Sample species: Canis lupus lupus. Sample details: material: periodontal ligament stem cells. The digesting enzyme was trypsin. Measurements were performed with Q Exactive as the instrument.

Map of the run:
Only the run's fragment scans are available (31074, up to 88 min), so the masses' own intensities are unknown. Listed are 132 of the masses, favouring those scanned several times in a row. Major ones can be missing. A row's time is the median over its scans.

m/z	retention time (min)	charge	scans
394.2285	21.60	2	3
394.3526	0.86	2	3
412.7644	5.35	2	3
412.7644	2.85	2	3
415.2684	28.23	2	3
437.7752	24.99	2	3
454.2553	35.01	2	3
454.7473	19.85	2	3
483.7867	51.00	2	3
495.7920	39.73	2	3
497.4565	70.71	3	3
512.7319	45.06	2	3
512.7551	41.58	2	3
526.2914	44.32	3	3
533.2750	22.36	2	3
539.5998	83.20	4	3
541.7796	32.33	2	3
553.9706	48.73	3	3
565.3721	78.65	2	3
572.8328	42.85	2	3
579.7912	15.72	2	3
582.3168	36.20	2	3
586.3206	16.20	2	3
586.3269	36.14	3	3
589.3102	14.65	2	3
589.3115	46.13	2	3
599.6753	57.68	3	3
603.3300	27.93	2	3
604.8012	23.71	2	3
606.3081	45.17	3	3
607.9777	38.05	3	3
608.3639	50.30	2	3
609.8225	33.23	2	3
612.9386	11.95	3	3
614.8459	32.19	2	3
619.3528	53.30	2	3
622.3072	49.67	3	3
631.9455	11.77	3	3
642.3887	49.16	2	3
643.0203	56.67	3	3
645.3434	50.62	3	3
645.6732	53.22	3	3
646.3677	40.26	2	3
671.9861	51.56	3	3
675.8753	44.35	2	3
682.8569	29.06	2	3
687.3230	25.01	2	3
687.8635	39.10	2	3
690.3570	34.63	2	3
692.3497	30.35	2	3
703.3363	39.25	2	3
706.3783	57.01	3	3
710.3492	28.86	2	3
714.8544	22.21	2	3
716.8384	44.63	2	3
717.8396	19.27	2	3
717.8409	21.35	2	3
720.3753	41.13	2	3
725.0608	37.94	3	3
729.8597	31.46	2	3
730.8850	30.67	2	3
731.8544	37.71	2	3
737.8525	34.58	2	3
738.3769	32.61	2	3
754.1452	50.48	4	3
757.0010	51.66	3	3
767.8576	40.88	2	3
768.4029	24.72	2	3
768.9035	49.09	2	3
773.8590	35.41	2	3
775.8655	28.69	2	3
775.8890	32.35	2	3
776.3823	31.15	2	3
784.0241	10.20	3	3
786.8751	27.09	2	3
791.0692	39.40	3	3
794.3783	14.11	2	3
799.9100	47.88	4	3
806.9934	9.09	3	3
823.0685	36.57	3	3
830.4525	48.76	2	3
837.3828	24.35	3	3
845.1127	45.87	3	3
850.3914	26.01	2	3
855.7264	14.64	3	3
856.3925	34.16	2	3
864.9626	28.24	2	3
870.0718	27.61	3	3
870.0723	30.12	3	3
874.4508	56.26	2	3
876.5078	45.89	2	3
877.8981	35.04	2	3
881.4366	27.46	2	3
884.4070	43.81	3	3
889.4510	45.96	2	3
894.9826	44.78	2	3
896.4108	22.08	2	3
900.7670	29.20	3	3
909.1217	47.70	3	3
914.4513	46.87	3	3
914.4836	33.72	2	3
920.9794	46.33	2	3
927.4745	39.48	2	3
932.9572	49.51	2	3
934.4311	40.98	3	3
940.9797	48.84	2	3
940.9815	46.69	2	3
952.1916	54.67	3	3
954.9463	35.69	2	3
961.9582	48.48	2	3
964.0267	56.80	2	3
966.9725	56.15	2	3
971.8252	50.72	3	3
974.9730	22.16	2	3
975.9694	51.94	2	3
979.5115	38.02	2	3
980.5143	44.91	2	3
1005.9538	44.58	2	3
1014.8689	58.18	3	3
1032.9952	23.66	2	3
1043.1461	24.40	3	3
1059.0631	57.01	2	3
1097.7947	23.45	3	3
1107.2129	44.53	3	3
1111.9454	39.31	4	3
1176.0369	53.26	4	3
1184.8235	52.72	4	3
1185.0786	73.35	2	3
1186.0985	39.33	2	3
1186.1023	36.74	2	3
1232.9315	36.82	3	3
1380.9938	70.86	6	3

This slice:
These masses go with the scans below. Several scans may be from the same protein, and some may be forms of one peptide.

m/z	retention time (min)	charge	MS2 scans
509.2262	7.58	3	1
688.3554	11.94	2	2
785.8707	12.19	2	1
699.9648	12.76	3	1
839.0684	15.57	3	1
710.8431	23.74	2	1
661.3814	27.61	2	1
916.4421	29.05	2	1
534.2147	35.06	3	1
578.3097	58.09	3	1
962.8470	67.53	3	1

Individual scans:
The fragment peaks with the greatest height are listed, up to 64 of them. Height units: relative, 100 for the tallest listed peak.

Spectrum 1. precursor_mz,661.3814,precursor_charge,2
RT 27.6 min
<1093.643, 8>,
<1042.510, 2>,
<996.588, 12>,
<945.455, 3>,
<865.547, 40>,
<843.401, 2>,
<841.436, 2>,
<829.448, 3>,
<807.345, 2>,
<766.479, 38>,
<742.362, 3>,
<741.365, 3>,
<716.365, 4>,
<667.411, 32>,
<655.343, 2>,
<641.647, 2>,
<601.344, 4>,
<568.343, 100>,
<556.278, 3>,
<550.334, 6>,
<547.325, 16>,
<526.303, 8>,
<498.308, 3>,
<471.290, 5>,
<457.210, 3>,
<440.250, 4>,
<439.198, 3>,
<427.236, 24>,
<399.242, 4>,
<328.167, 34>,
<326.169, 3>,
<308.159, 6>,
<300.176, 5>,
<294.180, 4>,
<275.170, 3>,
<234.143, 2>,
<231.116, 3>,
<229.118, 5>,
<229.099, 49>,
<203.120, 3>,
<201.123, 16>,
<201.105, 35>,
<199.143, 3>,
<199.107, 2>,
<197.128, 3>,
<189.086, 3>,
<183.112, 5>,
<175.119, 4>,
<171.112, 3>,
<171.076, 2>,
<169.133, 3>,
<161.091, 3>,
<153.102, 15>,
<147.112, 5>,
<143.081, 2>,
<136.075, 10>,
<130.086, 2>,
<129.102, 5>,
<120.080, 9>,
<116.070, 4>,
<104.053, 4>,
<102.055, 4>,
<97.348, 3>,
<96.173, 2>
Potential peptides:
- EVPMVVVPPVGAK, 0.99
Peak annotations:
147.112  y1 +K
275.170  y3 +GA
471.290  y5 +PV
568.343  y6 +P
667.411  y7 +V
766.479  y8 +V
865.547  y9 +V
996.588  y10 +M
1093.643  y11 +P
547.325  y11 2+
229.118  b2 +EV
326.169  b3 +P
457.210  b4 +M
556.278  b5 +V
655.343  b6 +V
129.102  y1-H2O
130.086  y1-NH3
308.159  b3-H2O
439.198  b4-H2O
102.055  a1
201.123  a2
169.133  internal VP-CO
197.128  internal VP
199.143  internal VV
201.105  internal PM-CO
203.120  internal MV-CO
229.099  internal PM
231.116  internal MV
294.180  internal VPP
328.167  internal VPM
427.236  internal VPMV
526.303  internal PMVVV
104.053  imm M

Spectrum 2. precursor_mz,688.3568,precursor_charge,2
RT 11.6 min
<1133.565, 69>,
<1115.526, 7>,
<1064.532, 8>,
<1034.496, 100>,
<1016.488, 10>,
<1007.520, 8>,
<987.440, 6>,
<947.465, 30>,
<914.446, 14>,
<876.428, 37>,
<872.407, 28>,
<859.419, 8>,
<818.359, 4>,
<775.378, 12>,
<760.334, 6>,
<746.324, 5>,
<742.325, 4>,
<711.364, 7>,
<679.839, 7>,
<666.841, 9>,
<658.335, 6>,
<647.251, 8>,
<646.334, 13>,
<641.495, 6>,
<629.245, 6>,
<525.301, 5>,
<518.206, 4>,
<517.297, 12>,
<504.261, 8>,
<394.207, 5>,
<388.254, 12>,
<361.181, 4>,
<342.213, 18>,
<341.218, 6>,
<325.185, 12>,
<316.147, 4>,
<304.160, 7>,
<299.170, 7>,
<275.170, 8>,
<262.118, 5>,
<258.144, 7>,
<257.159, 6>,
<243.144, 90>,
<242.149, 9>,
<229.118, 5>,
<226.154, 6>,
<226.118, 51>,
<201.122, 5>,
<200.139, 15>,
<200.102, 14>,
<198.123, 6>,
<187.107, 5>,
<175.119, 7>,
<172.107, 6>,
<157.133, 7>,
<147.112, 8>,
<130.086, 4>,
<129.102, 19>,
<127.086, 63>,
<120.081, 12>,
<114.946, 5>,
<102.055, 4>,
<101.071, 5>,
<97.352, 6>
Potential peptides:
- AK[+43.0058]VSATEEELQK, 0.85
Peak annotations:
147.112  y1 +K
275.170  y2 +Q
388.254  y3 +L
517.297  y4 +E
646.334  y5 +E
775.378  y6 +E
876.428  y7 +T
947.465  y8 +A
1034.496  y9 +S
1133.565  y10 +V
243.144  b2 +AK[+43.0058]
342.213  b3 +V
859.419  b8
129.102  y1-H2O
130.086  y1-NH3
257.159  y2-H2O
258.144  y2-NH3
1016.488  y9-H2O
226.118  b2-NH3
325.185  b3-NH3
679.839  p-NH3 2+
187.107  internal VS
242.149  internal LQ
101.071  imm Q
102.055  imm E

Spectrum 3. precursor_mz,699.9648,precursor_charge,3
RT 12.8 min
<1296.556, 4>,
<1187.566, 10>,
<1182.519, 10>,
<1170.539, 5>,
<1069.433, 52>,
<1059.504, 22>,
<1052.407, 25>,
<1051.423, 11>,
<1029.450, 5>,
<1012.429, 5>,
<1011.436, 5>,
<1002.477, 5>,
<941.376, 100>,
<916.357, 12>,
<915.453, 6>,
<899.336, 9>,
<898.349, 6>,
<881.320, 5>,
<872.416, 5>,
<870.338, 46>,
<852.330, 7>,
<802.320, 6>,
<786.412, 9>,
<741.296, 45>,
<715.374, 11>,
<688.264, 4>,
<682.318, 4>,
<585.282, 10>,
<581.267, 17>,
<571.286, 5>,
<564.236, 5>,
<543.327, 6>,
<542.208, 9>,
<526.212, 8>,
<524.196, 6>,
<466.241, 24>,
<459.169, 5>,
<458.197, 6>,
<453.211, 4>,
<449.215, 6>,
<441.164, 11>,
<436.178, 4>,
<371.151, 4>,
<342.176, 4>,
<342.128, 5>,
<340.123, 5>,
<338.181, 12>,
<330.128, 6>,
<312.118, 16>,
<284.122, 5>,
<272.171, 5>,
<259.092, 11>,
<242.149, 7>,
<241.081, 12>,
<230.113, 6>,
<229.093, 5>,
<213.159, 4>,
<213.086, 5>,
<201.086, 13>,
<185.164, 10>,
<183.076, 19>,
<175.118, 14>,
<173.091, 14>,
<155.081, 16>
Potential peptides:
- EAEETQNNLQAEC[+57.0215]DQYR, 0.99
Peak annotations:
175.118  y1 +R
338.181  y2 +Y
466.241  y3 +Q
581.267  y4 +D
741.296  y5 +C[+57.0215]
371.151  y5 2+
870.338  y6 +E
941.376  y7 +A
1069.433  y8 +Q
1182.519  y9 +L
1296.556  y10 +N
201.086  b2 +EA
330.128  b3 +E
459.169  b4 +E
802.320  b7 +TQN
916.357  b8 +N
1029.450  b9 +L
449.215  y3-NH3
564.236  y4-NH3
852.330  y6-H2O
1051.423  y8-H2O
1052.407  y8-NH3
526.212  y8-H2O 2+
183.076  b2-H2O
312.118  b3-H2O
441.164  b4-H2O
542.208  b5-H2O
898.349  b8-H2O
899.336  b8-NH3
1011.436  b9-H2O
1012.429  b9-NH3
173.091  a2
229.093  internal NN
230.113  internal TQ
241.081  internal EE-H2O
242.149  internal LQ
259.092  internal EE
342.176  internal NNL
458.197  internal TQNN
Apparently also in the isolation window: VIQGSEAGDTGLPR, charge 2, m/z 700.36; its peaks: b2 213.159, y2 272.171, y5 543.327, y7 715.374, y8 786.412, y9 915.453, y10 1002.477, y11 1059.504, y12 1187.566

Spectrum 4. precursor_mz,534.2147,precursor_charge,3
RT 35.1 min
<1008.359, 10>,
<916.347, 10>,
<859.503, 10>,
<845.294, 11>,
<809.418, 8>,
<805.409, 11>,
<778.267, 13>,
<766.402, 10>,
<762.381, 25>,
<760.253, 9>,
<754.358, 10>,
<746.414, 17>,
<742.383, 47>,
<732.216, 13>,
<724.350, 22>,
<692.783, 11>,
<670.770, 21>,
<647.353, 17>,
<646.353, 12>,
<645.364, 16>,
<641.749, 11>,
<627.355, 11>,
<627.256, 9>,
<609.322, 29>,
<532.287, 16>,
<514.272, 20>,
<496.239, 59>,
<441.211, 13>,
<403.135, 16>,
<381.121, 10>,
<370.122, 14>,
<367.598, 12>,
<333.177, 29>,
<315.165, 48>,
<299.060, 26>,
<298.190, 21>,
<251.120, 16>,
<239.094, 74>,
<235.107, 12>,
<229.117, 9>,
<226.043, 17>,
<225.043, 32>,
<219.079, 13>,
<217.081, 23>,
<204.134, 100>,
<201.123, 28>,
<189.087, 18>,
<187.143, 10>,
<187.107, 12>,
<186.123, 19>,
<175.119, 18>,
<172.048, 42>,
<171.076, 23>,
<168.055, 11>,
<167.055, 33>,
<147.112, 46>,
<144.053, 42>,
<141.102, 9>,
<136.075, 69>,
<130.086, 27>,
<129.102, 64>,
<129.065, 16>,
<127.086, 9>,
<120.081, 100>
Potential peptides: no confident match

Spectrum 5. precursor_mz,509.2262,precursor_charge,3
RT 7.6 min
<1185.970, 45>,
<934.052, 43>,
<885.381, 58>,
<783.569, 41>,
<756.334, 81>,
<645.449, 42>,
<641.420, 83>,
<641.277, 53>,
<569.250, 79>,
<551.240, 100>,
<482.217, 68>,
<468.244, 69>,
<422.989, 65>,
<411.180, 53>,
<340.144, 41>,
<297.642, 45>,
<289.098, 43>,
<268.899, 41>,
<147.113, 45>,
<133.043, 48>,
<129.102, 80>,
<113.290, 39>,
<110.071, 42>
Potential peptides:
- HMAAASAEC[+57.0215]QSYAK via the M+1 peak, 0.99
Peak annotations:
147.113  y1 +K
468.244  y4 +SYA
756.334  y6 +C[+57.0215]Q
885.381  y7 +E
340.144  b3 +HMA
411.180  b4 +A
482.217  b5 +A
569.250  b6 +S
129.102  y1-H2O
551.240  b6-H2O
289.098  internal C[+57.0215]Q
110.071  imm H
133.043  imm C(cam)

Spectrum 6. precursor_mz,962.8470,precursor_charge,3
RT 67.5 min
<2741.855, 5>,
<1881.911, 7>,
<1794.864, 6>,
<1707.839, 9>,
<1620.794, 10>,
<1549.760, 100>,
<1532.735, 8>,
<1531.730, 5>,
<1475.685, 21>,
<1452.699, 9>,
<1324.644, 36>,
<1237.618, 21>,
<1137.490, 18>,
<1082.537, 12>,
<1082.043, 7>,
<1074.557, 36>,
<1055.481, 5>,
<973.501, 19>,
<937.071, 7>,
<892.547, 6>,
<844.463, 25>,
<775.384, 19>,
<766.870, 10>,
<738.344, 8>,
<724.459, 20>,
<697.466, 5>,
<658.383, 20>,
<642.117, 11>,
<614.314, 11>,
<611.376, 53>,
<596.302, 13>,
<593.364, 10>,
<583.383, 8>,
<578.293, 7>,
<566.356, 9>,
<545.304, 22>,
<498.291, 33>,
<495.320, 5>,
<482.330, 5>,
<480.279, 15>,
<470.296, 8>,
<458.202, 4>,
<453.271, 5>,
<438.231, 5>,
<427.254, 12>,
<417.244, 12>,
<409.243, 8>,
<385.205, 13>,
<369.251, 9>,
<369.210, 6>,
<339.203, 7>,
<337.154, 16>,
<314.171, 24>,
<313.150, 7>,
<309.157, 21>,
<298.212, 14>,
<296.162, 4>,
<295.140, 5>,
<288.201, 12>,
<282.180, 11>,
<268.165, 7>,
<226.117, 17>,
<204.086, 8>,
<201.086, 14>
Potential peptides:
- EALLALLPALSSSAPQSYTEWLQELR, 0.99
Peak annotations:
288.201  y2 +LR
417.244  y3 +E
545.304  y4 +Q
658.383  y5 +L
844.463  y6 +W
973.501  y7 +E
1074.557  y8 +T
1237.618  y9 +Y
1324.644  y10 +S
1452.699  y11 +Q
1549.760  y12 +P
775.384  y12 2+
1620.794  y13 +A
1707.839  y14 +S
1794.864  y15 +S
1881.911  y16 +S
1082.043  y19 2+ +PAL
201.086  b2 +EA
314.171  b3 +L
427.254  b4 +L
498.291  b5 +A
611.376  b6 +L
724.459  b7 +L
892.547  b9 +PA
1531.730  y12-H2O
1532.735  y12-NH3
766.870  y12-NH3 2+
296.162  b3-H2O
409.243  b4-H2O
480.279  b5-H2O
593.364  b6-H2O
470.296  a5
583.383  a6
226.117  internal PQ
282.180  internal LPA
295.140  internal PQS-H2O
298.212  internal ALL
313.150  internal PQS
369.210  internal PALS
369.251  internal ALLA
1082.537  y19 2+ isotope

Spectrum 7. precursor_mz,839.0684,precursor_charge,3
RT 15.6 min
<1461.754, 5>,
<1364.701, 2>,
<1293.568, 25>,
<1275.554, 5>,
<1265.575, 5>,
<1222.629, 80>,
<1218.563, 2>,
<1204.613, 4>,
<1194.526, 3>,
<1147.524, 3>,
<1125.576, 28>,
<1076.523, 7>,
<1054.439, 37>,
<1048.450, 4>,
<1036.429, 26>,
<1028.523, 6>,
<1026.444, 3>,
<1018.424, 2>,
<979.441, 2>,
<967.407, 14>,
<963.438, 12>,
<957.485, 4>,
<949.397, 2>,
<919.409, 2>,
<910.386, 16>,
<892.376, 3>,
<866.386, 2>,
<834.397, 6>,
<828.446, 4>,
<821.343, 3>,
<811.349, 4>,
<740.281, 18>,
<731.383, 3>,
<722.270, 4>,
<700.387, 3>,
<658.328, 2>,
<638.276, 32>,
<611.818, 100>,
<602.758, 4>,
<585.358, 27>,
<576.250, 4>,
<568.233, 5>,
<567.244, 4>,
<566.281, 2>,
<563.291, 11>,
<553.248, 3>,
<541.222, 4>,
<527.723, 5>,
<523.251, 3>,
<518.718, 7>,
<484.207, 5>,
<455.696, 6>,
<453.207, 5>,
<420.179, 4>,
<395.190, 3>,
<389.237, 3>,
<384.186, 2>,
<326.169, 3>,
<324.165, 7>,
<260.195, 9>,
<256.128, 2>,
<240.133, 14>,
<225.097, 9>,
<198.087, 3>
Potential peptides:
- SHVEDGDVAGSPAAPPAEQDPVELK, 0.99
Peak annotations:
260.195  y2 +LK
389.237  y3 +E
585.358  y5 +PV
700.387  y6 +D
828.446  y7 +Q
957.485  y8 +E
1028.523  y9 +A
1125.576  y10 +P
563.291  y10 2+
1222.629  y11 +P
611.818  y11 2+
1364.701  y13 +AA
1461.754  y14 +P
731.383  y14 2+
225.097  b2 +SH
324.165  b3 +V
453.207  b4 +E
568.233  b5 +D
740.281  b7 +GD
420.179  b8 2+ +V
910.386  b9 +A
455.696  b9 2+
967.407  b10 +G
484.207  b10 2+
1054.439  b11 +S
527.723  b11 2+
576.250  b12 2+ +P
1293.568  b14 +AA
1204.613  y11-H2O
722.270  b7-H2O
821.343  b8-H2O
892.376  b9-H2O
949.397  b10-H2O
1036.429  b11-H2O
518.718  b11-H2O 2+
567.244  b12-H2O 2+
602.758  b13-H2O 2+
1275.554  b14-H2O
638.276  b14-H2O 2+
1026.444  a11
1265.575  a14
240.133  internal PAA
256.128  internal SPA
326.169  internal PVE
395.190  internal PPAE
523.251  internal PPAEQ
541.222  internal PAEQD

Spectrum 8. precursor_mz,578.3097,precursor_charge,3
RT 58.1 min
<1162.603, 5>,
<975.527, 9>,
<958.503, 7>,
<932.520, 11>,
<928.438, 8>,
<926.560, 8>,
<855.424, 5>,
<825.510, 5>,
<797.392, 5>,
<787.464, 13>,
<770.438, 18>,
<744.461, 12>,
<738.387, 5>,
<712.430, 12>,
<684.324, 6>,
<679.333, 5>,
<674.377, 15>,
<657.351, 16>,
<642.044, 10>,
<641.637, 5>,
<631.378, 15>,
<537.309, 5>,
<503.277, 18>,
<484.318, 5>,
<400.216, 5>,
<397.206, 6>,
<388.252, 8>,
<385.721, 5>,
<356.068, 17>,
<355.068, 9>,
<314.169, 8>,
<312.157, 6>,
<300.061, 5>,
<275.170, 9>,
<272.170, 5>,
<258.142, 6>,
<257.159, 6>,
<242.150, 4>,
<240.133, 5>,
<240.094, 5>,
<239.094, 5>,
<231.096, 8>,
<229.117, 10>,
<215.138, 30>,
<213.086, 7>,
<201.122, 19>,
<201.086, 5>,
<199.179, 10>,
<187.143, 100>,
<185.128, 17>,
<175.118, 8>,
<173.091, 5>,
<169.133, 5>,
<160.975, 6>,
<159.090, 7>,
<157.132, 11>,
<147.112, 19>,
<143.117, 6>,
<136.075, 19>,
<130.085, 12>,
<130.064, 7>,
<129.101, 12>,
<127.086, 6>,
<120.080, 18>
Potential peptides:
- TILAETEGMLK[+43.0058]DLQK, 0.80
- [+43.0058]-TILAETEGMLKDLQK, 0.05
Peak annotations for the first candidate:
147.112  y1 +K
275.170  y2 +Q
388.252  y3 +L
503.277  y4 +D
674.377  y5 +K[+43.0058]
787.464  y6 +L
975.527  y8 +GM
215.138  b2 +TI
129.101  y1-H2O
130.085  y1-NH3
257.159  y2-H2O
258.142  y2-NH3
657.351  y5-NH3
770.438  y6-NH3
385.721  y6-NH3 2+
958.503  y8-NH3
797.392  b8-H2O
928.438  b9-H2O
187.143  a2
157.132  internal LA-CO
173.091  internal AE-CO
185.128  internal LA
201.086  internal AE
201.122  internal DL-CO
213.086  internal ET-H2O
229.117  internal DL
231.096  internal ET
242.150  internal LQ
314.169  internal LAE
400.216  internal LK[+43.0058]D

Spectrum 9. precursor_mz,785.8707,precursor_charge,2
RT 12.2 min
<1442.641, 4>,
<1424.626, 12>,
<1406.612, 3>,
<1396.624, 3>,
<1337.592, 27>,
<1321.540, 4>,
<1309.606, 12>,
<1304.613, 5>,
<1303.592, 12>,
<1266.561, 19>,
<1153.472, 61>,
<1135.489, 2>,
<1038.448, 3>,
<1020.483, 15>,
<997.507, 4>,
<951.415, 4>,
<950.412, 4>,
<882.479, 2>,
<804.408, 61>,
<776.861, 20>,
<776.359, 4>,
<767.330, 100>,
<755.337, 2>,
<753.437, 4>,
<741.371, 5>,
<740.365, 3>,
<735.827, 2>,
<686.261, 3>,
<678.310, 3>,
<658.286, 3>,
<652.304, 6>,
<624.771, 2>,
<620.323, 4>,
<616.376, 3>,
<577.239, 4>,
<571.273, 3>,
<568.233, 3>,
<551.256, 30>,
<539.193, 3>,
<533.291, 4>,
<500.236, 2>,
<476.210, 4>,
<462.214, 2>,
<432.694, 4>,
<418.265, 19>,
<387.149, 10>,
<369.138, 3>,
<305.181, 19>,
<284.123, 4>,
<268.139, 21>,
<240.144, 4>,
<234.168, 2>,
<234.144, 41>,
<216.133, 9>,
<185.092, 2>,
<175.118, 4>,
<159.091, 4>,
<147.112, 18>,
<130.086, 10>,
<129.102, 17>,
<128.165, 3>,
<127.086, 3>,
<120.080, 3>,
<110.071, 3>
Potential peptides:
- [-17.0265]-QRPADTDPSSDLASK, 0.99
Peak annotations:
147.112  y1 +K
234.144  y2 +S
305.181  y3 +A
418.265  y4 +L
533.291  y5 +D
620.323  y6 +S
804.408  y8 +PS
1020.483  y10 +TD
1303.592  y13 +PAD
268.139  b2 +[-17.0265]-QR
551.256  b5 +PAD
652.304  b6 +T
767.330  b7 +D
432.694  b8 2+ +P
951.415  b9 +S
476.210  b9 2+
1038.448  b10 +S
1153.472  b11 +D
577.239  b11 2+
1266.561  b12 +L
1337.592  b13 +A
1424.626  b14 +S
129.102  y1-H2O
130.086  y1-NH3
216.133  y2-H2O
568.233  b11-H2O 2+
624.771  b12-H2O 2+
1406.612  b14-H2O
240.144  a2
1309.606  a13
1396.624  a14
776.861  p-H2O 2+
185.092  internal PS
284.123  internal PAD
387.149  internal DPSS
500.236  internal PSSDL
571.273  internal PSSDLA

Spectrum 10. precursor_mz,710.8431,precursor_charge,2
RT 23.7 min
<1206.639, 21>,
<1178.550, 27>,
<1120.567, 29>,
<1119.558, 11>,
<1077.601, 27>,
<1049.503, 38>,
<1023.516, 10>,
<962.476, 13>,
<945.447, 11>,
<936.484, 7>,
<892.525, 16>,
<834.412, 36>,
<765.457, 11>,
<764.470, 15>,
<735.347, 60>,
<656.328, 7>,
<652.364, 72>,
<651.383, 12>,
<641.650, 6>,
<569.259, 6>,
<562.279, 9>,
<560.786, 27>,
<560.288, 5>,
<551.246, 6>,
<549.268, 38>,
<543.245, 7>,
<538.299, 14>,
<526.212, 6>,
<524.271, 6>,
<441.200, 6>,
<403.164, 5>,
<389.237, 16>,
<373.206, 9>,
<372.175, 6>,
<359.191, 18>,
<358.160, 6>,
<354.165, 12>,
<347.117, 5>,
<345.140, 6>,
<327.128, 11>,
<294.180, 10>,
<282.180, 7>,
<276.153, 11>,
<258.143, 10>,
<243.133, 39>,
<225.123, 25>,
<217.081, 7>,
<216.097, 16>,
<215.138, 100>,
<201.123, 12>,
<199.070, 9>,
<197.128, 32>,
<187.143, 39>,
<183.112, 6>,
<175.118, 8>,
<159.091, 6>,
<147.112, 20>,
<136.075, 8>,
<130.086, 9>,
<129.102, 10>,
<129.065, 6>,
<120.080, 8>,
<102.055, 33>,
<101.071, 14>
Potential peptides:
- ELESQVWC[+57.0215]LEK, 0.99
Peak annotations:
147.112  y1 +K
276.153  y2 +E
389.237  y3 +L
549.268  y4 +C[+57.0215]
735.347  y5 +W
834.412  y6 +V
962.476  y7 +Q
1049.503  y8 +S
1178.550  y9 +E
243.133  b2 +EL
372.175  b3 +E
129.102  y1-H2O
130.086  y1-NH3
258.143  y2-H2O
945.447  y7-NH3
225.123  b2-H2O
354.165  b3-H2O
441.200  b4-H2O
569.259  b5-H2O
102.055  a1
215.138  a2
199.070  internal ES-H2O
216.097  internal SQ
217.081  internal ES
327.128  internal ESQ-H2O
345.140  internal ESQ
347.117  internal WC[+57.0215]
403.164  internal C[+57.0215]LE
101.071  imm Q
159.091  imm W

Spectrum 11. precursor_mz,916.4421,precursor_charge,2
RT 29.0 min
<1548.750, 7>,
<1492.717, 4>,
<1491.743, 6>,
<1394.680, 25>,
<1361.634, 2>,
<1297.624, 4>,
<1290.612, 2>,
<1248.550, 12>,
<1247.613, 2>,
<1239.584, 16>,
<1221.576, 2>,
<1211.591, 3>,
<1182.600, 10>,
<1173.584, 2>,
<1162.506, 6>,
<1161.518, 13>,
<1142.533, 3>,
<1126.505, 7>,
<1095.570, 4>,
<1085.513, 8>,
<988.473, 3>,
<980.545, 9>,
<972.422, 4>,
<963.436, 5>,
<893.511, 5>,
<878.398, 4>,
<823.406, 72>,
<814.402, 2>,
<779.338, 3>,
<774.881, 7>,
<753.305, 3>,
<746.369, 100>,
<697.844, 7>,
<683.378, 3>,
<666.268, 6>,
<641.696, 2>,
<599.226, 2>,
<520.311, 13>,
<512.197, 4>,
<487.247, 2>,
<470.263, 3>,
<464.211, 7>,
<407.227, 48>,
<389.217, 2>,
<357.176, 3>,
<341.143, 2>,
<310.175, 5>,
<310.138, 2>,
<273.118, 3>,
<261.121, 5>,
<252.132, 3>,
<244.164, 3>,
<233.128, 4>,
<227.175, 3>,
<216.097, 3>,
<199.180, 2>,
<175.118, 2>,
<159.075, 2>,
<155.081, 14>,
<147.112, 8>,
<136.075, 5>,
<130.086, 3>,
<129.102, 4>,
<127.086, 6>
Potential peptides:
- GEPGPPDSDSPLYLPYK, 0.99
Peak annotations:
147.112  y1 +K
310.175  y2 +Y
407.227  y3 +P
520.311  y4 +L
683.378  y5 +Y
893.511  y7 +PL
980.545  y8 +S
1095.570  y9 +D
1182.600  y10 +S
1297.624  y11 +D
1394.680  y12 +P
697.844  y12 2+
1491.743  y13 +P
746.369  y13 2+
1548.750  y14 +G
774.881  y14 2+
823.406  y15 2+ +P
341.143  b4
129.102  y1-H2O
130.086  y1-NH3
389.217  y3-H2O
814.402  y15-H2O 2+
159.075  a2
127.086  internal PG-CO
155.081  internal PG
233.128  internal PY-CO
252.132  internal PGP
261.121  internal PY
310.138  internal PPD
464.211  internal PGPPD
512.197  internal PPDSD
599.226  internal PPDSDS
136.075  imm Y

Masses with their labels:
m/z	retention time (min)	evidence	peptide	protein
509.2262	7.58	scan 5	HMAAASAEC[+57.0215]QSYAK via the M+1 peak	RRBP1
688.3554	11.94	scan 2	AK[+43.0058]VSATEEELQK	RRBP1
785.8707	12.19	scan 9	[-17.0265]-QRPADTDPSSDLASK	RRBP1
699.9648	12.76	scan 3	EAEETQNNLQAEC[+57.0215]DQYR	RRBP1
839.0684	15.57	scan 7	SHVEDGDVAGSPAAPPAEQDPVELK	RRBP1
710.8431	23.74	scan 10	ELESQVWC[+57.0215]LEK	RRBP1
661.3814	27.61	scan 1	EVPMVVVPPVGAK	RRBP1
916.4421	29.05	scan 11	GEPGPPDSDSPLYLPYK	RRBP1
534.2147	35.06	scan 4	unassigned	-
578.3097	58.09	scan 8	TILAETEGMLK[+43.0058]DLQK (site uncertain)	RRBP1
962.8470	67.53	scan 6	EALLALLPALSSSAPQSYTEWLQELR	RRBP1

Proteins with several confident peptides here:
- Scans 1, 2, 3, 5, 6, 7, 8, 9, 10 and 11: 10 peptides of Ribosome-binding protein 1 (RRBP1, Q28298). These scans cover residues 176-188, 767-783, 1120-1130, 1194-1219, 1228-1242, 1245-1276, 1287-1298, 1337-1350 and 1392-1416 of its 1534 residues.